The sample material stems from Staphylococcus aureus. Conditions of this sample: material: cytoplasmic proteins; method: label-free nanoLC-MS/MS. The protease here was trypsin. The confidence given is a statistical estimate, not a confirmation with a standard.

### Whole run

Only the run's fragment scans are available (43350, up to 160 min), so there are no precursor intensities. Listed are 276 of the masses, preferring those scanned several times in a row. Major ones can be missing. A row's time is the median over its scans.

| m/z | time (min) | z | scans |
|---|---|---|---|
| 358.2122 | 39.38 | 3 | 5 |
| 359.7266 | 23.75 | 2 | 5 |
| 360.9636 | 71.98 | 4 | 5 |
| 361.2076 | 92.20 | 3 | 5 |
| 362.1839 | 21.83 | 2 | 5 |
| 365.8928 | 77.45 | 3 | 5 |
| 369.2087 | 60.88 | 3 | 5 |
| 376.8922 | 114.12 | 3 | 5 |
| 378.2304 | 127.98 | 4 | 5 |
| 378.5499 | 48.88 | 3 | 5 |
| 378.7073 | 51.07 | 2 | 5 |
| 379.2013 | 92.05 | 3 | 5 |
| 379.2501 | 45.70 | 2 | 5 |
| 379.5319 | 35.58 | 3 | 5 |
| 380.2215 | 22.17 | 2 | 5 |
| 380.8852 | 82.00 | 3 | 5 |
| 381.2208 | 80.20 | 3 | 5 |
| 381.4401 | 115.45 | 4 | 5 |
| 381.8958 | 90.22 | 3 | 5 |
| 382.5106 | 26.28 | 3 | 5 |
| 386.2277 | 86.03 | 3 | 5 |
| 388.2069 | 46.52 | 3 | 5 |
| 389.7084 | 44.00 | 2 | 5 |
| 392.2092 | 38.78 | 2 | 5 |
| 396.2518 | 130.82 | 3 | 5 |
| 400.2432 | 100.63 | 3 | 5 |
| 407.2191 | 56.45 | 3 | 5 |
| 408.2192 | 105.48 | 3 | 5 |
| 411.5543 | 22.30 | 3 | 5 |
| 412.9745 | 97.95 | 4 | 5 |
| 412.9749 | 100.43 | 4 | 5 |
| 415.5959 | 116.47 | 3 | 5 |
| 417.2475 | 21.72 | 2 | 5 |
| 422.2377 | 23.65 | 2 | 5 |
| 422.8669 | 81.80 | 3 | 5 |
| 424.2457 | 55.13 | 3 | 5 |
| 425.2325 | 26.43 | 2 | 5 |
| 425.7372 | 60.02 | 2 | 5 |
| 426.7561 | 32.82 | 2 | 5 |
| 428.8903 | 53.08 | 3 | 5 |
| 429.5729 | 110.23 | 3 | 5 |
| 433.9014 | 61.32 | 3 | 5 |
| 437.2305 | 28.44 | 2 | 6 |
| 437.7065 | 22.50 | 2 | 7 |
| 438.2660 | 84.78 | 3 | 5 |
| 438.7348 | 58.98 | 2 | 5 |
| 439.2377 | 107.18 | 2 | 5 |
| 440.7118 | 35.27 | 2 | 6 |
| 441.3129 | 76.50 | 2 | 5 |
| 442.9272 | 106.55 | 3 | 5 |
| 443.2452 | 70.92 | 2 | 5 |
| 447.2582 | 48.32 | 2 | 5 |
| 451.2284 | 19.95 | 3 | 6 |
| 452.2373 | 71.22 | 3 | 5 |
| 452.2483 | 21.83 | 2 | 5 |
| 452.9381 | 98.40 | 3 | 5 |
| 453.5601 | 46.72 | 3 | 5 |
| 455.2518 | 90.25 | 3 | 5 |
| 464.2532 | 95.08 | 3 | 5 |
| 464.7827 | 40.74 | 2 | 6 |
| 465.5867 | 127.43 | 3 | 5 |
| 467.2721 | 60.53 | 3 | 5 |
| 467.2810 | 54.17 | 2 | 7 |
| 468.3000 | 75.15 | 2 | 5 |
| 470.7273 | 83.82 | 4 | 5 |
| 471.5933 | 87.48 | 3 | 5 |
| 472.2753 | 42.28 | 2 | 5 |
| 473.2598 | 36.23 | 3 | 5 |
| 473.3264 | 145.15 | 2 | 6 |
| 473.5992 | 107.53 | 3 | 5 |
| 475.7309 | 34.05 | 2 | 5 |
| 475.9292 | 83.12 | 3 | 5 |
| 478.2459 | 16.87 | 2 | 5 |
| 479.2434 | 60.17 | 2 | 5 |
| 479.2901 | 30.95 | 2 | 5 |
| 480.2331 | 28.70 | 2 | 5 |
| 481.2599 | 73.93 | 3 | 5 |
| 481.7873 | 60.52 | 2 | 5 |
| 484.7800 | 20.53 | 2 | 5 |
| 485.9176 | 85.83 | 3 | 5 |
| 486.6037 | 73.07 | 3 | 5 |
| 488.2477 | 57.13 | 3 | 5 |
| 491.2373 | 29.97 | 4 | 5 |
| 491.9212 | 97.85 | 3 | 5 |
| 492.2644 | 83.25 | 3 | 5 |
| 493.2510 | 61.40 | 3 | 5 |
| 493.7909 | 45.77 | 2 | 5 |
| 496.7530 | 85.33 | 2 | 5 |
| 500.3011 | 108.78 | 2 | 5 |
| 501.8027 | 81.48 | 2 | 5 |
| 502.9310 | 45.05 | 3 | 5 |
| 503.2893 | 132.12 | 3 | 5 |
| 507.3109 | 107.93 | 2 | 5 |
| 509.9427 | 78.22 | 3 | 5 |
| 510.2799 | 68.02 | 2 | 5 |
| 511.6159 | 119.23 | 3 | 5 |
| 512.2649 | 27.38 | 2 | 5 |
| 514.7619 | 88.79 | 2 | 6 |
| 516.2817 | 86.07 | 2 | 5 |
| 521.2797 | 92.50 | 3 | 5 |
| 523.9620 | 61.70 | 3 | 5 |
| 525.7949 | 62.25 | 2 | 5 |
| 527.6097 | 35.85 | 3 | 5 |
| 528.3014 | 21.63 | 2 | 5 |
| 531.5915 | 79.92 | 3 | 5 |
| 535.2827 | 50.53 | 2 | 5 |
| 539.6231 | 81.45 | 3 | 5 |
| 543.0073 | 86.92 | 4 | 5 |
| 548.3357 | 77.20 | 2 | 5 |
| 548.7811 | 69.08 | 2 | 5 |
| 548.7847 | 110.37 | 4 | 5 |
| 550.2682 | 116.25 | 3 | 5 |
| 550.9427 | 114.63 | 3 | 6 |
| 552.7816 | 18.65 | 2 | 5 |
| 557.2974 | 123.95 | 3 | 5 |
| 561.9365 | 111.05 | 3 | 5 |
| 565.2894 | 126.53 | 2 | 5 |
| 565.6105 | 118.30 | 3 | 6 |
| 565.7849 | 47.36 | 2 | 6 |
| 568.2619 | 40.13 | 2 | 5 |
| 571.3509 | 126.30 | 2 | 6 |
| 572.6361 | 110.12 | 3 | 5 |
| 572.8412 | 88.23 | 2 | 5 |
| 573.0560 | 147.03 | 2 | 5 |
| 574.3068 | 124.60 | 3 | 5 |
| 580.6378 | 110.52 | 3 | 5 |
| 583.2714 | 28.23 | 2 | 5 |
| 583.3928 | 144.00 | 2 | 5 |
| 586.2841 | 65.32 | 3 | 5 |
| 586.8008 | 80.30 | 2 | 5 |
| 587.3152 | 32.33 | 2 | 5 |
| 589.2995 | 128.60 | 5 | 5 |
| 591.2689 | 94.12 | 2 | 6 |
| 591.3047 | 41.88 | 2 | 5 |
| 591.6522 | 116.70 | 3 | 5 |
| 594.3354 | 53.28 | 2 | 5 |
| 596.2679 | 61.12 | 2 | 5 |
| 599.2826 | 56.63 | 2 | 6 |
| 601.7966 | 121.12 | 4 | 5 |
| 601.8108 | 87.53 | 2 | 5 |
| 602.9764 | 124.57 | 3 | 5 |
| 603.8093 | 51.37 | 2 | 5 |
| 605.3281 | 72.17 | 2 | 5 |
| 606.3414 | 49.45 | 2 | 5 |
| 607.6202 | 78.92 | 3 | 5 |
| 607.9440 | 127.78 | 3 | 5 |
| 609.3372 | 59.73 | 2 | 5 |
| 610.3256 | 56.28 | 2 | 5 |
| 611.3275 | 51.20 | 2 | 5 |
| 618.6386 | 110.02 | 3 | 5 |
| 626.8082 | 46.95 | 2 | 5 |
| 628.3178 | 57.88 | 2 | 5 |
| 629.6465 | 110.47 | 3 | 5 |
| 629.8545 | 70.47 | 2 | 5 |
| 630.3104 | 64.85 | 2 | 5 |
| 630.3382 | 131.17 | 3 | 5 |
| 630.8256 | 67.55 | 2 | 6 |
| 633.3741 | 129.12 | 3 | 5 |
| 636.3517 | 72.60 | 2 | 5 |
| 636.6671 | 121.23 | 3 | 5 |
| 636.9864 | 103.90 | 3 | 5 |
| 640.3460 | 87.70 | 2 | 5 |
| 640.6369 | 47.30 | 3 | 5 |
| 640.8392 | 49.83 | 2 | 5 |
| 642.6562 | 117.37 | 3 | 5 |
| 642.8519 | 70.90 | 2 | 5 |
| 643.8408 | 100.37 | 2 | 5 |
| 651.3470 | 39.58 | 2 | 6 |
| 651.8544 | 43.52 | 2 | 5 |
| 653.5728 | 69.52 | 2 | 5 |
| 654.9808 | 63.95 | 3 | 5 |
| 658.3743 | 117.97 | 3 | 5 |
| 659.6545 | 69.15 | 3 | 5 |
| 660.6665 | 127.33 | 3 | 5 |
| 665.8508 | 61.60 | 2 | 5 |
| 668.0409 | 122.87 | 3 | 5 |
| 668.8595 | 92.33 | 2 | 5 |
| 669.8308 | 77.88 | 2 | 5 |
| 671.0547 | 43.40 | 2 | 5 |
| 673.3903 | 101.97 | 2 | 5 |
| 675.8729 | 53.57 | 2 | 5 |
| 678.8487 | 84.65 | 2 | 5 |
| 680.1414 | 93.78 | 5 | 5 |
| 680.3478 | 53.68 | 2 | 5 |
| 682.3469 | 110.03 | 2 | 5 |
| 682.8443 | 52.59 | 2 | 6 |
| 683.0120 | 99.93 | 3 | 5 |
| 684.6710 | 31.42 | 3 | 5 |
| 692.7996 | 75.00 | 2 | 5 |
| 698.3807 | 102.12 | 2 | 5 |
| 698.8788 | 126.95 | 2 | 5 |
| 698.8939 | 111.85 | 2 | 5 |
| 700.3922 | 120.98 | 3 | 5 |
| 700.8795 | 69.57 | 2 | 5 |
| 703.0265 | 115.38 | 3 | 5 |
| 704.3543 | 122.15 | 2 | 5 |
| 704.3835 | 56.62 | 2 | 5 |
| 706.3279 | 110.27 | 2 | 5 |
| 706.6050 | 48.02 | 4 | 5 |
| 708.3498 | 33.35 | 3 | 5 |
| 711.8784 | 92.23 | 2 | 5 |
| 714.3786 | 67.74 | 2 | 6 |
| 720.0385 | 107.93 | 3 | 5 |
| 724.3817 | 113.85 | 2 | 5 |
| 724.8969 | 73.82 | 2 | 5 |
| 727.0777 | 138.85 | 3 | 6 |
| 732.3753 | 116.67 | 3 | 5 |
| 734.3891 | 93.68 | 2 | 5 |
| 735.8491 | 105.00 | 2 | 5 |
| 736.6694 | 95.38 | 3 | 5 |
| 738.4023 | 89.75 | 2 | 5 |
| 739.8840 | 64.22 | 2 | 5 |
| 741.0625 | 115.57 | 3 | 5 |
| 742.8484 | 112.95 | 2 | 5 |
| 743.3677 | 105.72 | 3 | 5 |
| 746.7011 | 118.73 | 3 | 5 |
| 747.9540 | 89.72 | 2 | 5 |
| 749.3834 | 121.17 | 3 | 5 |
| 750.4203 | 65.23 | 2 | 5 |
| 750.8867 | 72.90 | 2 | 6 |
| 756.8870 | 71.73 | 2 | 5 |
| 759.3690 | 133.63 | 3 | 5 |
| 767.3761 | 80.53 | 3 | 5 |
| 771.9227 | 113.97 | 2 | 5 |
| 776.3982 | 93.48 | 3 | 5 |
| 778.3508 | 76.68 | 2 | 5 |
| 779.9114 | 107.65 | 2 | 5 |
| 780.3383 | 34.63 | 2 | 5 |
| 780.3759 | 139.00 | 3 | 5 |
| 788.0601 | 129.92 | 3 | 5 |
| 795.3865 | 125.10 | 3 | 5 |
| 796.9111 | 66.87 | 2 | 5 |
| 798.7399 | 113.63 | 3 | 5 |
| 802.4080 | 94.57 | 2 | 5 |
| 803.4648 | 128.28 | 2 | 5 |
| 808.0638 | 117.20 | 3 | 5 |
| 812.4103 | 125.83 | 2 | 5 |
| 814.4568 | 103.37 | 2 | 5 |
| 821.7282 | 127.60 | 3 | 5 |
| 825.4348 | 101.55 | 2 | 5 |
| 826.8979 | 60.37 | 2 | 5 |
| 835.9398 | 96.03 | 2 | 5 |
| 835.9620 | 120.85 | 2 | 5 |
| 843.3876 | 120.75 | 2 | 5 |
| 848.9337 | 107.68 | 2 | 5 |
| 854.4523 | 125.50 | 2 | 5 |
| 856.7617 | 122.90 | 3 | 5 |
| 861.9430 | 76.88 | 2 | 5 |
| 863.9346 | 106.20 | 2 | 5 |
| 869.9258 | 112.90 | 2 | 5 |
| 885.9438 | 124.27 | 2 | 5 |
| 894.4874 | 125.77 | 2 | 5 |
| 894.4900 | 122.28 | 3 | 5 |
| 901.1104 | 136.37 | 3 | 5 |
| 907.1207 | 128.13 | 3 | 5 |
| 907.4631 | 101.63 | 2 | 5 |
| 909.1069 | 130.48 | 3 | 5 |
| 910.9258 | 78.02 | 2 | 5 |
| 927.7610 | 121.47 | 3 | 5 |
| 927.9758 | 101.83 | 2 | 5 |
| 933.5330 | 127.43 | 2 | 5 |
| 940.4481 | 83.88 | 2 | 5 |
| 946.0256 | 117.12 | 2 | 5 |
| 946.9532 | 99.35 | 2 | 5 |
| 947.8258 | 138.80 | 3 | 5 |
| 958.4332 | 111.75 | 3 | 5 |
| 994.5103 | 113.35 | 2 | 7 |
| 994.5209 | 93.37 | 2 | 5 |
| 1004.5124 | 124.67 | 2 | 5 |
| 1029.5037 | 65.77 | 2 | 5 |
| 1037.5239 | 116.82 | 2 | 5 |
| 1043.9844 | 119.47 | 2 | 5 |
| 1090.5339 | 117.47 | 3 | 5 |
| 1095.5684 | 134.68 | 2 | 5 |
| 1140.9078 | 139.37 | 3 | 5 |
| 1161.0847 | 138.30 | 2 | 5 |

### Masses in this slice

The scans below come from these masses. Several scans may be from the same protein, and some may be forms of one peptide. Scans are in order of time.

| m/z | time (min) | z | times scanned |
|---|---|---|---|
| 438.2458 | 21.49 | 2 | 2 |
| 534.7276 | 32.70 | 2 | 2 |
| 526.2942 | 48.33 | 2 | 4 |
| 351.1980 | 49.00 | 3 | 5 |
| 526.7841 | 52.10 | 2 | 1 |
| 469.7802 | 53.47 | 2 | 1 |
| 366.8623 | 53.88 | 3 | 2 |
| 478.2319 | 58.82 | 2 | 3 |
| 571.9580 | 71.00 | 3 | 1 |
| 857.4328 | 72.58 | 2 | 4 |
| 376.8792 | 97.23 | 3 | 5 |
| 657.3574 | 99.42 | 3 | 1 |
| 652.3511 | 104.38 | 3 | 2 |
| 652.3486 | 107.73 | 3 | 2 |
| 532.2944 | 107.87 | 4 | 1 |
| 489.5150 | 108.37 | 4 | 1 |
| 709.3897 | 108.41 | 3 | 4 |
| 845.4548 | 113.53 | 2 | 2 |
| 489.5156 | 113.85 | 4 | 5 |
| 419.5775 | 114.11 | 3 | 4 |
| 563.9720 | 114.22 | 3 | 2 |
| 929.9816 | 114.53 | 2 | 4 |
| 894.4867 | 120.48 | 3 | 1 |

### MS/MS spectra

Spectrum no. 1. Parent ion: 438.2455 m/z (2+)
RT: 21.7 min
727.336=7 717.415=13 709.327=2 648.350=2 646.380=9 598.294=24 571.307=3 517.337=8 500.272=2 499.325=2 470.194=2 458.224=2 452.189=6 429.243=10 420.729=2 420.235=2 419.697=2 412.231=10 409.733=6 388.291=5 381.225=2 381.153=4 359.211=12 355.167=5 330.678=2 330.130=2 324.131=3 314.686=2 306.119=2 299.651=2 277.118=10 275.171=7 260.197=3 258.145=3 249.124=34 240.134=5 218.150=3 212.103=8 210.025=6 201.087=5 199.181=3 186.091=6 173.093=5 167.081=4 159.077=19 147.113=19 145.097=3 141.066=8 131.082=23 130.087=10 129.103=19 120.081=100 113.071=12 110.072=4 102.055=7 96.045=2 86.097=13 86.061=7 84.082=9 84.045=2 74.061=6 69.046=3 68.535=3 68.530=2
Candidate sequences:
* GTAEEKIK - 99%
Protein: Succinate--CoA ligase [ADP-forming] subunit alpha (sucD, P66866)
Peak identities: [(74.061, "imm T"), (84.045, "imm E-H2O"), (84.082, "imm K-NH3"), (86.097, "imm L/I"), (102.055, "imm E"), (129.103, "y1-H2O"), (130.087, "y1-NH3"), (131.082, "a2"), (141.066, "b2-H2O"), (147.113, "y1"), (159.077, "b2"), (212.103, "b3-H2O"), (260.197, "y2"), (314.686, "y5-H2O++"), (330.130, "internal AEE"), (359.211, "y6++"), (388.291, "y3"), (409.733, "y7++"), (429.243, "prec-H2O++"), (458.224, "internal AEEK"), (499.325, "y4-H2O"), (500.272, "internal EEKI"), (517.337, "y4"), (646.380, "y5"), (717.415, "y6")]
Likely also present: FEGEHGAK [z=2] - y2 218.150, y3 275.171, b2 277.118, y4 412.231, y6 598.294, y7 727.336

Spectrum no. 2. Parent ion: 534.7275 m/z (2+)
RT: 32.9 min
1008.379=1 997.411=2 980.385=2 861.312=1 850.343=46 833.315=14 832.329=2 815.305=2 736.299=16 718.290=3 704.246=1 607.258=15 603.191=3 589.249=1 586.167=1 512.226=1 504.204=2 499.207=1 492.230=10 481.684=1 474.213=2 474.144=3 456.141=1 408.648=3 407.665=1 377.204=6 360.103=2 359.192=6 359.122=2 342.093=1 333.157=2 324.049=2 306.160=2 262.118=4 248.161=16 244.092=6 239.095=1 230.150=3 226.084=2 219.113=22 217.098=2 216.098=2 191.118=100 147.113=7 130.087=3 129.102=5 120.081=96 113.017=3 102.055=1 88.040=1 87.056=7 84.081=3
Candidate sequences:
* AFNEDDETK - 99%
Protein: Succinate--CoA ligase [ADP-forming] subunit alpha (sucD, P66866)
Peak identities: [(84.081, "imm K-NH3"), (87.056, "imm N"), (88.040, "imm D"), (102.055, "imm E"), (120.081, "imm F"), (129.102, "y1-H2O"), (130.087, "y1-NH3"), (147.113, "y1"), (191.118, "a2"), (216.098, "internal NE-CO"), (219.113, "b2"), (226.084, "internal NE-H2O"), (230.150, "y2-H2O"), (244.092, "internal NE"), (248.161, "y2"), (262.118, "internal FN"), (333.157, "b3"), (342.093, "internal EDD-H2O"), (359.122, "internal NED"), (359.192, "y3-H2O"), (360.103, "internal EDD"), (377.204, "y3"), (474.144, "internal NEDD"), (492.230, "y4"), (499.207, "y8++"), (589.249, "y5-H2O"), (607.258, "y5"), (718.290, "y6-H2O"), (736.299, "y6"), (832.329, "y7-H2O"), (833.315, "y7-NH3"), (850.343, "y7"), (980.385, "y8-NH3"), (997.411, "y8")]

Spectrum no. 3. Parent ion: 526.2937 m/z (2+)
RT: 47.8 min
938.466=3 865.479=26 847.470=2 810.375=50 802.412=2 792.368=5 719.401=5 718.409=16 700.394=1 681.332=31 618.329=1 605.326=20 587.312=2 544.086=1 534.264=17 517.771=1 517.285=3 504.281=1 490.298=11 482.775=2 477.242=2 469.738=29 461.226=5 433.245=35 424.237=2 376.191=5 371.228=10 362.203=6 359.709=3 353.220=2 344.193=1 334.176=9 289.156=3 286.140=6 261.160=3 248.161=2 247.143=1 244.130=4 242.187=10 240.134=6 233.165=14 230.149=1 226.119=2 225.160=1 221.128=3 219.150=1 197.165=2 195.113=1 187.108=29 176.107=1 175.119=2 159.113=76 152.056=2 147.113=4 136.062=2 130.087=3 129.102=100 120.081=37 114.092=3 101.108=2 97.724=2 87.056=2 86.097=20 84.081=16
Candidate sequences:
* SVFIDKNTK - 99%
Protein: Succinate--CoA ligase [ADP-forming] subunit alpha (sucD, P66866)
Peak identities: [(84.081, "imm K-NH3"), (86.097, "imm L/I"), (87.056, "imm N"), (101.108, "imm K"), (120.081, "imm F"), (129.102, "y1-H2O"), (130.087, "y1-NH3"), (147.113, "y1"), (159.113, "a2"), (187.108, "b2"), (219.150, "internal VF-CO"), (230.149, "y2-H2O"), (233.165, "internal FI-CO"), (244.130, "internal DK"), (247.143, "internal VF"), (248.161, "y2"), (261.160, "internal FI"), (334.176, "b3"), (344.193, "y3-H2O"), (359.709, "y6++"), (362.203, "y3"), (424.237, "y7-H2O++"), (433.245, "y7++"), (482.775, "y8++"), (490.298, "y4"), (504.281, "internal FIDK"), (517.285, "prec-H2O++"), (587.312, "y5-H2O"), (605.326, "y5"), (700.394, "y6-H2O"), (718.409, "y6"), (847.470, "y7-H2O"), (865.479, "y7")]
Likely also present: IKEFGTSNR [z=2] - y1 175.119, b2 242.187, b3 371.228, y4 477.242, y5 534.264, y6 681.332, y7 810.375, y8 938.466

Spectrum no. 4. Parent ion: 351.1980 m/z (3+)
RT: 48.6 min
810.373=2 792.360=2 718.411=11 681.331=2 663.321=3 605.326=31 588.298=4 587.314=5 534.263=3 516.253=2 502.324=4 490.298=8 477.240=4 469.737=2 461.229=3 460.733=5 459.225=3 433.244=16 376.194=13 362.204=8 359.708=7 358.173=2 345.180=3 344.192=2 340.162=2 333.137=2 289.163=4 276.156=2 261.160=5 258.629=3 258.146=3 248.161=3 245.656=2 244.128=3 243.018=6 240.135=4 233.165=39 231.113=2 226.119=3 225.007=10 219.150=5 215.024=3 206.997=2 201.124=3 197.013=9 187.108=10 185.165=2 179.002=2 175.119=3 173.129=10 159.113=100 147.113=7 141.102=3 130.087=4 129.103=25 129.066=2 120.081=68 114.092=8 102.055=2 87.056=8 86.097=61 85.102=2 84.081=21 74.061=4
The same neutral mass as scan 3, in a different charge state. The peaks in common include scan 3's y1, y2, y3, y4, y5, y6, y6++ and y7++.
Candidate sequences:
* SVFIDKNTK - 99%
Protein: Succinate--CoA ligase [ADP-forming] subunit alpha (sucD, P66866)
Peak identities: [(74.061, "y1++"), (84.081, "imm K-NH3"), (86.097, "imm L/I"), (87.056, "imm N"), (120.081, "imm F"), (129.103, "y1-H2O"), (130.087, "y1-NH3"), (147.113, "y1"), (159.113, "a2"), (187.108, "b2"), (233.165, "internal FI-CO"), (244.128, "internal DK"), (245.656, "y4++"), (248.161, "y2"), (261.160, "internal FI"), (344.192, "y3-H2O"), (345.180, "y3-NH3"), (358.173, "internal DKN"), (359.708, "y6++"), (362.204, "y3"), (433.244, "y7++"), (490.298, "y4"), (587.314, "y5-H2O"), (588.298, "y5-NH3"), (605.326, "y5"), (718.411, "y6")]
Likely also present: IKEFGTSNR [z=3] - y1 175.119, y2 289.163, y3 376.194, y4 477.240, y5 534.263, y6 681.331, y7 810.373

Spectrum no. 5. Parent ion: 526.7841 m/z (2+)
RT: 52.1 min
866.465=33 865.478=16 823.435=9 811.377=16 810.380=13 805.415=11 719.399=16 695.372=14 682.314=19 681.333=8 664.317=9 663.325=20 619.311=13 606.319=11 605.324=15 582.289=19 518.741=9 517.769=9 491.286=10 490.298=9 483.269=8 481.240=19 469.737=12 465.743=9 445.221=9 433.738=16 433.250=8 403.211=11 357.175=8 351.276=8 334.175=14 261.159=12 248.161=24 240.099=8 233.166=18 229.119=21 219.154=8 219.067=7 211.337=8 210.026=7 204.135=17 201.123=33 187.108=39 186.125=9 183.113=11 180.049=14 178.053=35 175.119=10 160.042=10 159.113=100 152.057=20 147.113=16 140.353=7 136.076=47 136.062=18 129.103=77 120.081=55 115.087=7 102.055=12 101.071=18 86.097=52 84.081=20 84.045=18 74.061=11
Against scan 3, this peptide measures about 0.98 Da heavier. The peaks in common include that scan's b2, b3, y1 and y2. Shifted by that mass, divided by the ion's charge: scan 3's y4 to 491.286, y5 to 606.319, y6 to 719.399, y7 to 866.465, y7++ to 433.738.
Candidate sequences:
* SVFIDKN[Deamidated]TK - 95%
Protein: Succinate--CoA ligase [ADP-forming] subunit alpha (sucD, P66866)
Peak identities: [(74.061, "imm T"), (84.081, "imm K-NH3"), (86.097, "imm L/I"), (120.081, "imm F"), (129.103, "y1-H2O"), (147.113, "y1"), (159.113, "a2"), (187.108, "b2"), (248.161, "y2"), (334.175, "b3"), (403.211, "b7++"), (433.738, "y7++"), (445.221, "b8-NH3++"), (483.269, "y8++"), (491.286, "y4"), (606.319, "y5"), (719.399, "y6"), (805.415, "b7"), (866.465, "y7")]

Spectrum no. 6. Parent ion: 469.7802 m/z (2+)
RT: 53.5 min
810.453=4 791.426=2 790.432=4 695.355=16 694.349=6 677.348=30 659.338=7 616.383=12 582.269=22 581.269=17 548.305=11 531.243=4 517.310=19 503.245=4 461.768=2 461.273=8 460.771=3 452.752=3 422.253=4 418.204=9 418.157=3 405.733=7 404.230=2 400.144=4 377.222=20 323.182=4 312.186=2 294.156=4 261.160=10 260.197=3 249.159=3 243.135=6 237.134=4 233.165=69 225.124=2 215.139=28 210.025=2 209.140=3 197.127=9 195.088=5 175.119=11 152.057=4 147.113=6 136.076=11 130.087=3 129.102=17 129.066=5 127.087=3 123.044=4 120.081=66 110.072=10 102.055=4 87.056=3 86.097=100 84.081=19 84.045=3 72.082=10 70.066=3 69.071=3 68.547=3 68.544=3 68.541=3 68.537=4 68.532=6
Candidate sequences:
* KGHVGVVSR - 99%
Protein: Succinate--CoA ligase [ADP-forming] subunit alpha (sucD, P66866)
Peak identities: [(72.082, "imm V"), (84.081, "imm K-NH3"), (110.072, "imm H"), (175.119, "y1"), (323.182, "b3"), (377.222, "y7++"), (405.733, "y8++"), (422.253, "b4"), (460.771, "prec-H2O++"), (461.273, "prec-NH3++"), (517.310, "y5"), (616.383, "y6"), (810.453, "y8")]

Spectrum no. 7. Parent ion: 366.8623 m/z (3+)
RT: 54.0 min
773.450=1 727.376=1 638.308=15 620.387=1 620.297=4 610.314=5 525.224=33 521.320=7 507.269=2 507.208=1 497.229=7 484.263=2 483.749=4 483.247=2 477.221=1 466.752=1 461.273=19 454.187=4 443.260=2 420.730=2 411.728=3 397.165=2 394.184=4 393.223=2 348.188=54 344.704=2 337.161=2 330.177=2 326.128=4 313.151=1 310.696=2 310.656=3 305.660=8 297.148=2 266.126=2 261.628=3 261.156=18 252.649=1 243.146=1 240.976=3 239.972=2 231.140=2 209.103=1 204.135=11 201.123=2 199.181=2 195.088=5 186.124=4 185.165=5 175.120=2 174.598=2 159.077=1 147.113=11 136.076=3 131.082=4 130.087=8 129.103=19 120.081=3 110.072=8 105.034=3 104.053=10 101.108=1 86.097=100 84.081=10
Candidate sequences:
* MGHAGAIISGGK - 99%
Protein: Succinate--CoA ligase [ADP-forming] subunit alpha (sucD, P66866)
Peak identities: [(84.081, "imm K-NH3"), (86.097, "imm L/I"), (101.108, "imm K"), (104.053, "imm M"), (110.072, "imm H"), (129.103, "y1-H2O"), (130.087, "y1-NH3"), (131.082, "y3++"), (147.113, "y1"), (174.598, "y4++"), (186.124, "y2-H2O"), (195.088, "internal GH"), (201.123, "internal IS"), (204.135, "y2"), (209.103, "internal HA"), (231.140, "y5++"), (243.146, "y3-H2O"), (261.156, "y3"), (266.126, "internal GHA"), (310.656, "b7-H2O++"), (326.128, "b3"), (330.177, "y4-H2O"), (337.161, "internal HAGA"), (348.188, "y4"), (397.165, "b4"), (443.260, "y5-H2O"), (454.187, "b5"), (461.273, "y5"), (497.229, "a6"), (507.208, "b6-H2O"), (525.224, "b6"), (610.314, "a7"), (620.297, "b7-H2O"), (638.308, "b7"), (773.450, "y9")]

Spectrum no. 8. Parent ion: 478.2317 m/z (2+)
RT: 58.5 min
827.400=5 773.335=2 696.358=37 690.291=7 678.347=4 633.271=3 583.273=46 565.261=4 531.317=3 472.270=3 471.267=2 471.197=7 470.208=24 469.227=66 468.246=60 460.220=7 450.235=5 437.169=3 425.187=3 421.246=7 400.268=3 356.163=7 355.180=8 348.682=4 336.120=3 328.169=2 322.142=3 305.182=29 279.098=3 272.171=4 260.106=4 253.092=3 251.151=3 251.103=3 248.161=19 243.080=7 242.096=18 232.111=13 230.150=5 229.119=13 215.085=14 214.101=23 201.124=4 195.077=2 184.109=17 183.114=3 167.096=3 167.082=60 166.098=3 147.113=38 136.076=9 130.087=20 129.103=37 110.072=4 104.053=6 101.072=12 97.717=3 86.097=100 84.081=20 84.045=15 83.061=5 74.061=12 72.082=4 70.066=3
Candidate sequences:
* QMLDYGTK - 99%
Protein: Succinate--CoA ligase [ADP-forming] subunit alpha (sucD, P66866)
Peak identities: [(74.061, "imm T"), (84.045, "imm Q-NH3"), (84.081, "imm K-NH3"), (86.097, "imm L/I"), (101.072, "a1"), (104.053, "imm M"), (129.103, "y1-H2O"), (130.087, "y1-NH3"), (136.076, "imm Y"), (147.113, "y1"), (201.124, "internal LD-CO"), (229.119, "internal LD"), (230.150, "y2-H2O"), (232.111, "a2"), (242.096, "b2-H2O"), (243.080, "b2-NH3"), (248.161, "y2"), (251.103, "internal DY-CO"), (260.106, "b2"), (279.098, "internal DY"), (305.182, "y3"), (322.142, "internal YGT"), (336.120, "internal DYG"), (348.682, "y6++"), (355.180, "b3-H2O"), (356.163, "b3-NH3"), (437.169, "internal DYGT"), (450.235, "y4-H2O"), (468.246, "y4"), (469.227, "prec-H2O++"), (470.208, "b4-H2O"), (471.197, "b4-NH3"), (565.261, "y5-H2O"), (583.273, "y5"), (633.271, "b5-H2O"), (678.347, "y6-H2O"), (690.291, "b6-H2O"), (696.358, "y6"), (827.400, "y7")]

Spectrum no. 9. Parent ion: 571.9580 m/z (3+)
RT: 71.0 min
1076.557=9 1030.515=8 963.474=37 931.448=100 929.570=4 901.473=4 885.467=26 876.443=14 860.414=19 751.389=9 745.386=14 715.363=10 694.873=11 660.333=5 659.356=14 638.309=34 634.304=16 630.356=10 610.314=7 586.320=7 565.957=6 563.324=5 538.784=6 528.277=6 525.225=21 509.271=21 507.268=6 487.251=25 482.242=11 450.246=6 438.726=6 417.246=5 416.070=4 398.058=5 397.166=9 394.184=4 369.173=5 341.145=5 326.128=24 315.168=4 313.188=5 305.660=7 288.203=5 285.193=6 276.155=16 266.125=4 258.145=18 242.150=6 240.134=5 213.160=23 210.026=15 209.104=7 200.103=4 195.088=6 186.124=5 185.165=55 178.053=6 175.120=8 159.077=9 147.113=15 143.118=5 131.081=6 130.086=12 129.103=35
Compared with scan 7, this peptide measures about 615.29 Da heavier. The peaks in common include scan 7's b3, b4, b6, b7 and y1. Shifted by that mass, divided by the ion's charge: scan 7's y3 to 876.443 (y9 here), y3++ to 438.726 (y9++ here), y4 to 963.474 (y10 here), y4++ to 482.242 (y10++ here), y5 to 1076.557 (y11 here).
Candidate sequences:
* MGHAGAIISGGKGTAEEK - 99%
Protein: Succinate--CoA ligase [ADP-forming] subunit alpha (sucD, P66866)
Peak identities: [(129.103, "y1-H2O"), (130.086, "y1-NH3"), (147.113, "y1"), (200.103, "internal AGA"), (242.150, "internal GAI"), (258.145, "y2-H2O"), (266.125, "internal GHA"), (276.155, "y2"), (313.188, "internal AGAI"), (315.168, "internal ISGG"), (326.128, "b3"), (369.173, "a4"), (397.166, "b4"), (438.726, "y9++"), (482.242, "y10++"), (509.271, "y16+++"), (525.225, "b6"), (528.277, "y17+++"), (538.784, "y11++"), (565.957, "prec-H2O+++"), (586.320, "y12-H2O++"), (610.314, "a7"), (634.304, "y6"), (638.309, "b7"), (659.356, "y14++"), (694.873, "y15++"), (751.389, "b8"), (876.443, "y9"), (963.474, "y10"), (1076.557, "y11")]

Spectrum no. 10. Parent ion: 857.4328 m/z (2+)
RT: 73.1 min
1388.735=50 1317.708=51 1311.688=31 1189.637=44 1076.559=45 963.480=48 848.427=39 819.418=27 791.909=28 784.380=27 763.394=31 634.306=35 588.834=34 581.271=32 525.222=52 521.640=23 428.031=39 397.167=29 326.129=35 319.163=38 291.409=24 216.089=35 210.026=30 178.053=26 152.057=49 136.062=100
The same neutral mass as scan 9, in a different charge state, but 2 min later. The peaks in common include scan 9's b3, b4, b6, y6, y10 and y11.
Candidate sequences:
* MGHAGAIISGGKGTAEEK - 99%
Protein: Succinate--CoA ligase [ADP-forming] subunit alpha (sucD, P66866)
Peak identities: [(326.129, "b3"), (397.167, "b4"), (525.222, "b6"), (634.306, "y6"), (763.394, "y16++"), (784.380, "b17++"), (791.909, "y17++"), (819.418, "y8"), (848.427, "prec-H2O++"), (963.480, "y10"), (1076.559, "y11"), (1189.637, "y12"), (1317.708, "y14"), (1388.735, "y15")]

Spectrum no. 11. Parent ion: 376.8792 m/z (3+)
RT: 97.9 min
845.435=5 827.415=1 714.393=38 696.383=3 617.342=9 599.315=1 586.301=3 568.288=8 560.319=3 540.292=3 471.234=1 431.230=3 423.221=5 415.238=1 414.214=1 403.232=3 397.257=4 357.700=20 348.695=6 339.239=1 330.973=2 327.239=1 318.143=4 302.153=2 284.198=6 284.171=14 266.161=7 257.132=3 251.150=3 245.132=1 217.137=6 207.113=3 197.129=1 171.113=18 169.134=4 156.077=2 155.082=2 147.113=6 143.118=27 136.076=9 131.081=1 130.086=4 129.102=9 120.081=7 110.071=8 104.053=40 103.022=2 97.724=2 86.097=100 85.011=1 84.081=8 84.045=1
Candidate sequences:
* IGIMPGYIHK - 99%
Protein: Succinate--CoA ligase [ADP-forming] subunit alpha (sucD, P66866)
Peak identities: [(84.081, "imm K-NH3"), (86.097, "imm L/I"), (104.053, "imm M"), (110.071, "imm H"), (129.102, "y1-H2O"), (130.086, "y1-NH3"), (136.076, "imm Y"), (143.118, "a2"), (147.113, "y1"), (155.082, "internal PG"), (171.113, "b2"), (217.137, "internal IM-CO"), (245.132, "internal IM"), (251.150, "internal IH"), (266.161, "y2-H2O"), (284.171, "y2"), (284.198, "b3"), (302.153, "internal GIM"), (318.143, "internal PGY"), (357.700, "y6++"), (397.257, "y3"), (414.214, "internal YIH"), (415.238, "b4"), (423.221, "y7++"), (431.230, "internal PGYI"), (471.234, "internal GYIH"), (560.319, "y4"), (568.288, "internal PGYIH"), (617.342, "y5"), (714.393, "y6"), (845.435, "y7")]

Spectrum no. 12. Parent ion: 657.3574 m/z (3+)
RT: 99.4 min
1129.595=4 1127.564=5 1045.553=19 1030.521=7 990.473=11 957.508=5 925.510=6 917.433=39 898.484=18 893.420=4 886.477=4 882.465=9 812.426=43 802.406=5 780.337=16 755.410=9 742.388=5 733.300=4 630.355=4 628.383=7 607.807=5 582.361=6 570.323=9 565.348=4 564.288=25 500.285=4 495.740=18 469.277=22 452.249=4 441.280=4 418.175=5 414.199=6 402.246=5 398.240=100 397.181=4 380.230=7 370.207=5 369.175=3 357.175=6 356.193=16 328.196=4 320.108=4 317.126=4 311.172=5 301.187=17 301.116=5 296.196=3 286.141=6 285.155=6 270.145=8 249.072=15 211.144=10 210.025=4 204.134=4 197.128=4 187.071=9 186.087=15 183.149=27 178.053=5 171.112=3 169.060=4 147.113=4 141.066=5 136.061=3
Candidate sequences:
* ANMTKPVVGFIGGQTAPPGK - 99%
Protein: Succinate--CoA ligase [ADP-forming] subunit alpha (sucD, P66866)
Peak identities: [(147.113, "y1"), (169.060, "b2-NH3"), (171.112, "internal IG"), (186.087, "b2"), (197.128, "internal PV"), (204.134, "y2"), (270.145, "internal TAP"), (296.196, "internal PVV"), (301.187, "y3"), (317.126, "b3"), (356.193, "internal IGGQ"), (380.230, "y4-H2O"), (398.240, "y4"), (418.175, "b4"), (452.249, "y5-NH3"), (469.277, "y5"), (500.285, "internal PVVGF"), (570.323, "y6"), (742.388, "b7"), (755.410, "y8"), (812.426, "y9"), (898.484, "b9"), (925.510, "y10"), (1045.553, "b10"), (1129.595, "y12")]

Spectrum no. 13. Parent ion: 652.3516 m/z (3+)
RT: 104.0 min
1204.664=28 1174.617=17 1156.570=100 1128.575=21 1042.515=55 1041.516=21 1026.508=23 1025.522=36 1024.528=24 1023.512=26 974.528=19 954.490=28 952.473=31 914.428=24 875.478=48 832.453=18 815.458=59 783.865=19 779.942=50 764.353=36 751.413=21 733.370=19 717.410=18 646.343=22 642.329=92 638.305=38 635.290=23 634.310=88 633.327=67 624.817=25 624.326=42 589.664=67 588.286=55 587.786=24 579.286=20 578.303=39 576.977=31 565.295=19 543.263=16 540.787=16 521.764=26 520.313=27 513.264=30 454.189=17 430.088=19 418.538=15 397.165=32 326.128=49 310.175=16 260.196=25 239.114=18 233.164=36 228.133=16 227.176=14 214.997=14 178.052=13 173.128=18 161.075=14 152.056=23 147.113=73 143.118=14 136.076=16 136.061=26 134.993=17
Relative to scan 9, the neutral mass is about 241.18 Da heavier. Recurring here: that scan's b3, b4, b7 and y1. Moved by the same mass, divided by the ion's charge: scan 9's y6 to 875.478 (y8 here), y10 to 1204.664 (y12 here), y14++ to 779.942 (y16++ here), y15++ to 815.458 (y17++ here), y16+++ to 589.664 (y18+++ here).
Candidate sequences:
* MGHAGAIISGGKGTAEEKIK - 99%
Protein: Succinate--CoA ligase [ADP-forming] subunit alpha (sucD, P66866)
Peak identities: [(147.113, "y1"), (161.075, "a2"), (260.196, "y2"), (326.128, "b3"), (397.165, "b4"), (454.189, "b5"), (540.787, "b12++"), (589.664, "y18+++"), (638.305, "b7"), (646.343, "prec-H2O+++"), (717.410, "y6"), (733.370, "b8-H2O"), (779.942, "y16++"), (815.458, "y17++"), (875.478, "y8"), (952.473, "b11"), (1204.664, "y12")]

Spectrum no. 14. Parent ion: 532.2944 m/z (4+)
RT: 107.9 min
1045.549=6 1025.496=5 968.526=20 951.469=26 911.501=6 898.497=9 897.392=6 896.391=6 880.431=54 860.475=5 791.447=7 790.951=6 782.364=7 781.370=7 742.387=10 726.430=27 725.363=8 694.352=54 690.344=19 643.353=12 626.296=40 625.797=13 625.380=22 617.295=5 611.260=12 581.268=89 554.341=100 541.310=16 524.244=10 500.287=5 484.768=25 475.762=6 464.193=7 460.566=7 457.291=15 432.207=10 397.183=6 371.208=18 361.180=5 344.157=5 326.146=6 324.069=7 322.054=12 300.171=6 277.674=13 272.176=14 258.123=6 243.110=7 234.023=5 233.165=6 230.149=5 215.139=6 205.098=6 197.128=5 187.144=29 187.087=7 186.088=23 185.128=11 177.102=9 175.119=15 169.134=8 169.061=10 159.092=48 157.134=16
Relative to scan 12, this peptide measures about 156.10 Da heavier. The peaks in common include scan 12's b2, b7 and b10. Moved by the same mass: scan 12's y3 to 457.291 (y4 here), y4 to 554.341 (y5 here), y5 to 625.380 (y6 here), y6 to 726.430 (y7 here), y8 to 911.501 (y9 here).
Candidate sequences:
* ANMTKPVVGFIGGQTAPPGKR - 99%
Protein: Succinate--CoA ligase [ADP-forming] subunit alpha (sucD, P66866)
Peak identities: [(169.061, "b2-NH3"), (175.119, "y1"), (186.088, "b2"), (243.110, "internal GGQ"), (277.674, "y5++"), (344.157, "internal GGQT"), (457.291, "y4"), (475.762, "y10-H2O++"), (484.768, "y10++"), (500.287, "internal PVVGF"), (541.310, "y11++"), (554.341, "y5"), (625.380, "y6"), (626.296, "b6-NH3"), (643.353, "y13++"), (725.363, "b7-NH3"), (726.430, "y7"), (742.387, "b7"), (790.951, "y16++"), (791.447, "y16++ isotope"), (911.501, "y9"), (968.526, "y10"), (1045.549, "b10")]
Likely also present: TLKPEKDGLFC[Carbamidomethyl]ER [z=3] - b2 215.139, y3 464.193, y4 611.260, y6 781.370, y7 896.391

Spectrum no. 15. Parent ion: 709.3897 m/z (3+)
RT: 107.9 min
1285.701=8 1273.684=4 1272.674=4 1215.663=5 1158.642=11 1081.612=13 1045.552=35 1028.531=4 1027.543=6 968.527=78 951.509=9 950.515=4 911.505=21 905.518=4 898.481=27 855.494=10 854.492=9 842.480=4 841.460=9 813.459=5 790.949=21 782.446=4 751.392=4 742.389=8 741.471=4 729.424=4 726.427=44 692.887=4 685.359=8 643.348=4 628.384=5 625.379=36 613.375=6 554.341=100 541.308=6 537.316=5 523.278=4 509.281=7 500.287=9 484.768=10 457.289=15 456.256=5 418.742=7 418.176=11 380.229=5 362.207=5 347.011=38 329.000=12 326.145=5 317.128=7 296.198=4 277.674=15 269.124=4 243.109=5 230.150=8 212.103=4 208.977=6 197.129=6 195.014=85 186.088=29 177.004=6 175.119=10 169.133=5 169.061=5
Same neutral mass as scan 14, in a different charge state and at about the same time. Recurring here: scan 14's y6, y7, y9, y10, y10++, y11++, y13++ and y16++.
Candidate sequences:
* ANMTKPVVGFIGGQTAPPGKR - 99%
Protein: Succinate--CoA ligase [ADP-forming] subunit alpha (sucD, P66866)
Peak identities: [(169.061, "b2-NH3"), (169.133, "internal PV-CO"), (175.119, "y1"), (186.088, "b2"), (197.129, "internal PV"), (230.150, "internal TK"), (243.109, "internal GGQ"), (277.674, "y5++"), (296.198, "internal PVV"), (317.128, "b3"), (380.229, "internal PPGK"), (418.176, "b4"), (418.742, "y8-H2O++"), (456.256, "y9++"), (457.289, "y4"), (484.768, "y10++"), (500.287, "internal PVVGF"), (523.278, "b10++"), (537.316, "y5-NH3"), (541.308, "y11++"), (554.341, "y5"), (613.375, "internal PVVGFI"), (625.379, "y6"), (643.348, "y13++"), (692.887, "y14++"), (726.427, "y7"), (742.389, "b7"), (751.392, "b15++"), (790.949, "y16++"), (841.460, "b8"), (854.492, "y8"), (855.494, "y8 isotope"), (898.481, "b9"), (905.518, "y18++"), (911.505, "y9"), (950.515, "y10-H2O"), (951.509, "y10-NH3"), (968.527, "y10"), (1027.543, "b10-H2O"), (1028.531, "b10-NH3"), (1045.552, "b10"), (1081.612, "y11"), (1158.642, "b11"), (1215.663, "b12"), (1272.674, "b13"), (1273.684, "b13 isotope"), (1285.701, "y13")]

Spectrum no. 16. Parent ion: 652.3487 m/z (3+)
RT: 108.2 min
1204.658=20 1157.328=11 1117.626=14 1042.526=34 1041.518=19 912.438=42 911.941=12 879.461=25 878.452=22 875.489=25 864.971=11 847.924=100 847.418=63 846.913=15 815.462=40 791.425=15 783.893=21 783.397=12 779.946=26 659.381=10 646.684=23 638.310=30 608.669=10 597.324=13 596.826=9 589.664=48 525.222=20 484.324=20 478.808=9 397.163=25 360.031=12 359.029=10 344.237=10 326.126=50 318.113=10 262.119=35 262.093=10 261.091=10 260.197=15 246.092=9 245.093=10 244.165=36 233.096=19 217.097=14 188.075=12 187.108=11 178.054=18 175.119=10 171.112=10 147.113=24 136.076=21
Same precursor as scan 13, but 4 min later. The peaks in common include that scan's b7, y1, y2, y8, y12, y16++, y17++ and y18+++.
Candidate sequences:
* MGHAGAIISGGKGTAEEKIK - 90%
Protein: Succinate--CoA ligase [ADP-forming] subunit alpha (sucD, P66866)
Peak identities: [(147.113, "y1"), (260.197, "y2"), (326.126, "b3"), (397.163, "b4"), (525.222, "b6"), (589.664, "y18+++"), (608.669, "y19+++"), (638.310, "b7"), (646.684, "prec-NH3+++"), (659.381, "y13++"), (779.946, "y16++"), (815.462, "y17++"), (875.489, "y8"), (1117.626, "y11"), (1204.658, "y12")]

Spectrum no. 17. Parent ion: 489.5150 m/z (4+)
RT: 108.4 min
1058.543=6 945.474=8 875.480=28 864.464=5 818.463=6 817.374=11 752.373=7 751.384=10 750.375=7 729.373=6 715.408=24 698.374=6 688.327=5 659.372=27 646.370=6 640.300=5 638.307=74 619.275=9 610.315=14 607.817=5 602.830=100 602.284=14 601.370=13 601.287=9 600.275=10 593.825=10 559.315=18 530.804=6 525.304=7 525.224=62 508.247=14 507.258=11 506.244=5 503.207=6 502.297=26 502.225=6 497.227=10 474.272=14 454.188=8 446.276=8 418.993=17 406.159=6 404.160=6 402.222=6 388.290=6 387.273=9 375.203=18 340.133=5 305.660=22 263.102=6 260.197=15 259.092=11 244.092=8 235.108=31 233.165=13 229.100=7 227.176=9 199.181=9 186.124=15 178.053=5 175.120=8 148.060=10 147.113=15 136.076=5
Same neutral mass as scan 13, at another charge, but 4 min later. The peaks in common include scan 13's b5, b7, y1, y2 and y8.
Candidate sequences:
* MGHAGAIISGGKGTAEEKIK - 99%
Protein: Succinate--CoA ligase [ADP-forming] subunit alpha (sucD, P66866)
Peak identities: [(147.113, "y1"), (186.124, "internal GK"), (199.181, "internal II-CO"), (227.176, "internal II"), (259.092, "internal EE"), (260.197, "y2"), (388.290, "y3"), (402.222, "y12+++"), (454.188, "b5"), (497.227, "a6"), (502.297, "y9++"), (525.224, "b6"), (530.804, "y10++"), (559.315, "y11++"), (593.825, "y12-H2O++"), (602.830, "y12++"), (610.315, "a7"), (638.307, "b7"), (659.372, "y13++"), (818.463, "y7"), (875.480, "y8")]

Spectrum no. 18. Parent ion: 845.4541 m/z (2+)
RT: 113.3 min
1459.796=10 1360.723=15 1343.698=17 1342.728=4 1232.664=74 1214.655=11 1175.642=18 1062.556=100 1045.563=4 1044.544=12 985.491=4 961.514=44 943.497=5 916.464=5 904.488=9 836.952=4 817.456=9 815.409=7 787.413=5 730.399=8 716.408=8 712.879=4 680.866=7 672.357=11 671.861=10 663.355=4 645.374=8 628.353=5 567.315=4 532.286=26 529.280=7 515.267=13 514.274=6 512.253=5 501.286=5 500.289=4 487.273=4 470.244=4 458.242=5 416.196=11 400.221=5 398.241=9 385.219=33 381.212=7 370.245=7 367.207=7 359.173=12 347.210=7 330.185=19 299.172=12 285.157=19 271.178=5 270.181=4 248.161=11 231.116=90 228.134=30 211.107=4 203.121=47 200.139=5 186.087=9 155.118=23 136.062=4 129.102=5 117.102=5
Candidate sequences:
* VMVQGITGSTALFHTK - 99%
Protein: Succinate--CoA ligase [ADP-forming] subunit alpha (sucD, P66866)
Peak identities: [(129.102, "y1-H2O"), (186.087, "internal QG"), (200.139, "internal VQ-CO"), (203.121, "a2"), (228.134, "internal VQ"), (231.116, "b2"), (248.161, "y2"), (285.157, "internal VQG"), (299.172, "internal QGI"), (330.185, "b3"), (359.173, "internal MVQ"), (367.207, "y3-H2O"), (385.219, "y3"), (398.241, "internal VQGI"), (400.221, "internal QGIT"), (416.196, "internal MVQG"), (458.242, "b4"), (487.273, "a5"), (514.274, "y4-H2O"), (515.267, "b5"), (532.286, "y4"), (628.353, "b6"), (645.374, "y5"), (671.861, "y13-H2O++"), (672.357, "y13-NH3++"), (680.866, "y13++"), (712.879, "b14-H2O++"), (716.408, "y6"), (730.399, "y14++"), (787.413, "y15-NH3++"), (817.456, "y7"), (904.488, "y8"), (943.497, "y9-H2O"), (961.514, "y9"), (1044.544, "y10-H2O"), (1062.556, "y10"), (1175.642, "y11"), (1214.655, "y12-H2O"), (1232.664, "y12"), (1343.698, "y13-NH3"), (1360.723, "y13"), (1459.796, "y14")]

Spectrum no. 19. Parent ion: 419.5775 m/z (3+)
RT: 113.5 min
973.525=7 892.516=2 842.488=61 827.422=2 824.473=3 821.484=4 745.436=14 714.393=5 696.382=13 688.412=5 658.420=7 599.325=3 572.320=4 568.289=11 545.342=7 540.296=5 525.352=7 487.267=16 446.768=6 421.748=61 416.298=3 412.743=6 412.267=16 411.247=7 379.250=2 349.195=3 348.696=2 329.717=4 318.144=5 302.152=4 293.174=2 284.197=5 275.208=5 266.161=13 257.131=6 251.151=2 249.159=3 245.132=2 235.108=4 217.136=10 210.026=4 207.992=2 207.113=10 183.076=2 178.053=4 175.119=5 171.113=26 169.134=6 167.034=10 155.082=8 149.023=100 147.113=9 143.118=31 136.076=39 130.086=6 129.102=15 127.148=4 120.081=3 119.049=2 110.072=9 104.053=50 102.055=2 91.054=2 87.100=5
Compared with scan 11, the neutral mass is about 128.09 Da heavier. Shared peaks include scan 11's b2, b3 and y1. Moved by the same mass: scan 11's y2 to 412.267 (y3 here), y3 to 525.352 (y4 here), y4 to 688.412 (y5 here), y5 to 745.436 (y6 here), y6 to 842.488 (y7 here).
Candidate sequences:
* IGIMPGYIHKK - 99%
Protein: Succinate--CoA ligase [ADP-forming] subunit alpha (sucD, P66866)
Peak identities: [(104.053, "imm M"), (110.072, "imm H"), (129.102, "y1-H2O"), (130.086, "y1-NH3"), (136.076, "imm Y"), (143.118, "a2"), (147.113, "y1"), (155.082, "internal PG"), (171.113, "b2"), (217.136, "internal IM-CO"), (245.132, "internal IM"), (251.151, "internal IH"), (266.161, "internal HK"), (275.208, "y2"), (284.197, "b3"), (302.152, "internal GIM"), (318.144, "internal PGY"), (412.267, "y3"), (421.748, "y7++"), (487.267, "y8++"), (525.352, "y4"), (568.289, "internal PGYIH"), (572.320, "y10++"), (688.412, "y5"), (696.382, "internal PGYIHK"), (745.436, "y6"), (842.488, "y7"), (973.525, "y8")]

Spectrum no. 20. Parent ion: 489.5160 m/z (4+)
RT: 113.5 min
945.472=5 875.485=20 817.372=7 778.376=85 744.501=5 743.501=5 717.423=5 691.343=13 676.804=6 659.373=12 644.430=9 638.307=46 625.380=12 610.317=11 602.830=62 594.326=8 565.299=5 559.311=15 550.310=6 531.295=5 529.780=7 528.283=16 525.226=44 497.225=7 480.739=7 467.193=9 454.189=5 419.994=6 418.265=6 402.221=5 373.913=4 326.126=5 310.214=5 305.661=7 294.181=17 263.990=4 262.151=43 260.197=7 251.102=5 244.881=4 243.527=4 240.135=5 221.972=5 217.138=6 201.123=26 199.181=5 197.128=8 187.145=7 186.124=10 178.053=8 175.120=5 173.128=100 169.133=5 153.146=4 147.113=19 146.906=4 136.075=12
Same neutral mass as scan 13, at another charge, but 9 min later. The peaks in common include that scan's b3, b5, b7, y1, y2, y6 and y8.
Candidate sequences:
* MGHAGAIISGGKGTAEEKIK - 99%
Protein: Succinate--CoA ligase [ADP-forming] subunit alpha (sucD, P66866)
Peak identities: [(147.113, "y1"), (260.197, "y2"), (326.126, "b3"), (402.221, "y12+++"), (454.189, "b5"), (497.225, "a6"), (525.226, "b6"), (550.310, "y11-H2O++"), (559.311, "y11++"), (594.326, "y12-NH3++"), (602.830, "y12++"), (610.317, "a7"), (638.307, "b7"), (659.373, "y13++"), (717.423, "y6"), (875.485, "y8")]

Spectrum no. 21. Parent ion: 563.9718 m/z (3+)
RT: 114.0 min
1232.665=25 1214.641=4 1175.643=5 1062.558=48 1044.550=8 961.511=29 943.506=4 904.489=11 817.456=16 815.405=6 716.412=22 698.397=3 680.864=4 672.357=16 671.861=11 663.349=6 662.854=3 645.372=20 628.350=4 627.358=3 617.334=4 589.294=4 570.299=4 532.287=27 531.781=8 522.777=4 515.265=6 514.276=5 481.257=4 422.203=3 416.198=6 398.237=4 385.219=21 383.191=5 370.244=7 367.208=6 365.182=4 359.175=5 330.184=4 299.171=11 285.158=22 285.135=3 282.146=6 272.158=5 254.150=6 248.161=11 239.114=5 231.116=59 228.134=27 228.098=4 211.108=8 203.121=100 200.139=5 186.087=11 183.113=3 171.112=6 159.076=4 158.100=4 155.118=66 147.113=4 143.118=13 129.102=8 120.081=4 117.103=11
Same neutral mass as scan 18, in a different charge state. The peaks in common include that scan's y6, y7, y8, y9, y10, y11, y12 and y13++.
Candidate sequences:
* VMVQGITGSTALFHTK - 99%
Protein: Succinate--CoA ligase [ADP-forming] subunit alpha (sucD, P66866)
Peak identities: [(120.081, "imm F"), (129.102, "y1-H2O"), (143.118, "internal GI-CO"), (147.113, "y1"), (159.076, "internal TG"), (171.112, "internal GI"), (186.087, "internal QG"), (200.139, "internal VQ-CO"), (203.121, "a2"), (228.134, "internal VQ"), (231.116, "b2"), (239.114, "internal HT"), (248.161, "y2"), (254.150, "internal GIT-H2O"), (272.158, "internal GIT"), (285.135, "internal FH"), (285.158, "internal VQG"), (299.171, "internal QGI"), (330.184, "b3"), (359.175, "internal MVQ"), (367.208, "y3-H2O"), (385.219, "y3"), (416.198, "internal MVQG"), (481.257, "y9++"), (514.276, "y4-H2O"), (515.265, "b5"), (522.777, "y10-H2O++"), (531.781, "y10++"), (532.287, "y4"), (627.358, "y5-H2O"), (628.350, "b6"), (645.372, "y5"), (671.861, "y13-H2O++"), (672.357, "y13-NH3++"), (680.864, "y13++"), (698.397, "y6-H2O"), (716.412, "y6"), (817.456, "y7"), (904.489, "y8"), (943.506, "y9-H2O"), (961.511, "y9"), (1044.550, "y10-H2O"), (1062.558, "y10"), (1175.643, "y11"), (1232.665, "y12")]

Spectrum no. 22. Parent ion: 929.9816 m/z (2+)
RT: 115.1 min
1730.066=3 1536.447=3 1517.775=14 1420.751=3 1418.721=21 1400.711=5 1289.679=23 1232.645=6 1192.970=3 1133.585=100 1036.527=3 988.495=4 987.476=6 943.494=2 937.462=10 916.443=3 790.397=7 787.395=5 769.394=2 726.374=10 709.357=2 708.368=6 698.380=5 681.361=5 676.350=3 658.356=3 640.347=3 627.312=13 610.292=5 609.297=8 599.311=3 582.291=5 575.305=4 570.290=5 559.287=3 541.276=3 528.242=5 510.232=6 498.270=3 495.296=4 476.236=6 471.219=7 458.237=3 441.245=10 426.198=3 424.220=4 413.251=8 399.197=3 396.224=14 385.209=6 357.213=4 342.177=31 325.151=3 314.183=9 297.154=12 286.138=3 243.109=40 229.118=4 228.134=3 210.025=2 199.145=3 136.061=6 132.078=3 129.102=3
Candidate sequences:
* GGQVVEGVPVFNTVEEAK - 99%
Protein: Succinate--CoA ligase [ADP-forming] subunit alpha (sucD, P66866)
Peak identities: [(129.102, "y1-H2O"), (199.145, "internal VV"), (228.134, "internal QV"), (229.118, "internal VE"), (243.109, "b3"), (286.138, "internal VEG"), (314.183, "a4"), (325.151, "b4-NH3"), (342.177, "b4"), (385.209, "internal VVEG"), (413.251, "a5"), (424.220, "b5-NH3"), (441.245, "b5"), (458.237, "internal PVFN"), (476.236, "y4"), (559.287, "internal PVFNT"), (570.290, "b6"), (575.305, "y5"), (599.311, "a7"), (609.297, "b7-H2O"), (610.292, "b7-NH3"), (627.312, "b7"), (658.356, "internal PVFNTV"), (676.350, "y6"), (698.380, "a8"), (708.368, "b8-H2O"), (709.357, "b8-NH3"), (726.374, "b8"), (790.397, "y7"), (937.462, "y8"), (1036.527, "y9"), (1133.585, "y10"), (1232.645, "y11"), (1289.679, "y12"), (1400.711, "y13-H2O"), (1418.721, "y13"), (1517.775, "y14")]

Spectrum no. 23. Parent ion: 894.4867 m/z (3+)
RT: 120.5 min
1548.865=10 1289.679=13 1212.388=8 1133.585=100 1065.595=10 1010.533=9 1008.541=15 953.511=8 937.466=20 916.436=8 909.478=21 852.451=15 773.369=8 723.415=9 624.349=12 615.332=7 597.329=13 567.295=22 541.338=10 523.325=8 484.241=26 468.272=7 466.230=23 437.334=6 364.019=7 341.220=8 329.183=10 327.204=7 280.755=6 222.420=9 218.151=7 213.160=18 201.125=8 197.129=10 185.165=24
Relative to scan 22, this peptide measures about 822.49 Da heavier. The peaks in common include that scan's y8, y10 and y12. Shifted by that mass: scan 22's b3 to 1065.595 (b12 here), b8 to 1548.865 (b17 here).
Candidate sequences:
* IVAGVTPGKGGQVVEGVPVFNTVEEAK - 90%
Protein: Succinate--CoA ligase [ADP-forming] subunit alpha (sucD, P66866)
Peak identities: [(185.165, "a2"), (197.129, "internal VP"), (201.125, "y2-NH3"), (213.160, "b2"), (218.151, "y2"), (327.204, "internal QVV"), (329.183, "y3-H2O"), (341.220, "b4"), (523.325, "b6-H2O"), (541.338, "b6"), (567.295, "y10++"), (773.369, "y7-NH3"), (937.466, "y8"), (1065.595, "b12"), (1133.585, "y10"), (1289.679, "y12"), (1548.865, "b17")]

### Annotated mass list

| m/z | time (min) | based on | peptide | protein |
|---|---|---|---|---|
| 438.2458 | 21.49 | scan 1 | GTAEEKIK | sucD |
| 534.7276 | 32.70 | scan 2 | AFNEDDETK | sucD |
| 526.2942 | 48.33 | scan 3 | SVFIDKNTK | sucD |
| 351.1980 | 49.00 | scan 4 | SVFIDKNTK | sucD |
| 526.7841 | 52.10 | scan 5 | SVFIDKN[Deamidated]TK | sucD |
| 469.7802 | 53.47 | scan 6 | KGHVGVVSR | sucD |
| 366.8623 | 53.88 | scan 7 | MGHAGAIISGGK | sucD |
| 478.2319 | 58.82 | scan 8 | QMLDYGTK | sucD |
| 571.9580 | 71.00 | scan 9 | MGHAGAIISGGKGTAEEK | sucD |
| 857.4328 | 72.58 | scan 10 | MGHAGAIISGGKGTAEEK | sucD |
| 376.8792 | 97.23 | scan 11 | IGIMPGYIHK | sucD |
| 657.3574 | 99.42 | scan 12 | ANMTKPVVGFIGGQTAPPGK | sucD |
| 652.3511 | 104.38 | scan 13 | MGHAGAIISGGKGTAEEKIK | sucD |
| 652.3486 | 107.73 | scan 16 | MGHAGAIISGGKGTAEEKIK | sucD |
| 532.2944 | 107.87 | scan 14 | ANMTKPVVGFIGGQTAPPGKR | sucD |
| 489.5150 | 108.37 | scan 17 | MGHAGAIISGGKGTAEEKIK | sucD |
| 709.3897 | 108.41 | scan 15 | ANMTKPVVGFIGGQTAPPGKR | sucD |
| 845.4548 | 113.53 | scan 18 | VMVQGITGSTALFHTK | sucD |
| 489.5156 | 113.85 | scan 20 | MGHAGAIISGGKGTAEEKIK | sucD |
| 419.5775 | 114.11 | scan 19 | IGIMPGYIHKK | sucD |
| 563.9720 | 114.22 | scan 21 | VMVQGITGSTALFHTK | sucD |
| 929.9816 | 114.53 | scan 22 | GGQVVEGVPVFNTVEEAK | sucD |
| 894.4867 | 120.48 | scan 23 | IVAGVTPGKGGQVVEGVPVFNTVEEAK | sucD |

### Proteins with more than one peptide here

- Scans 1, 2, 3, 4, 5, 6, 7, 8, 9, 10, 11, 12, 13, 14, 15, 16, 17, 18, 19, 20, 21, 22 and 23: 15 peptides of Succinate--CoA ligase [ADP-forming] subunit alpha (sucD, P66866). These scans cover residues 2-61, 135-153, 194-202 and 224-264 of its 302 residues.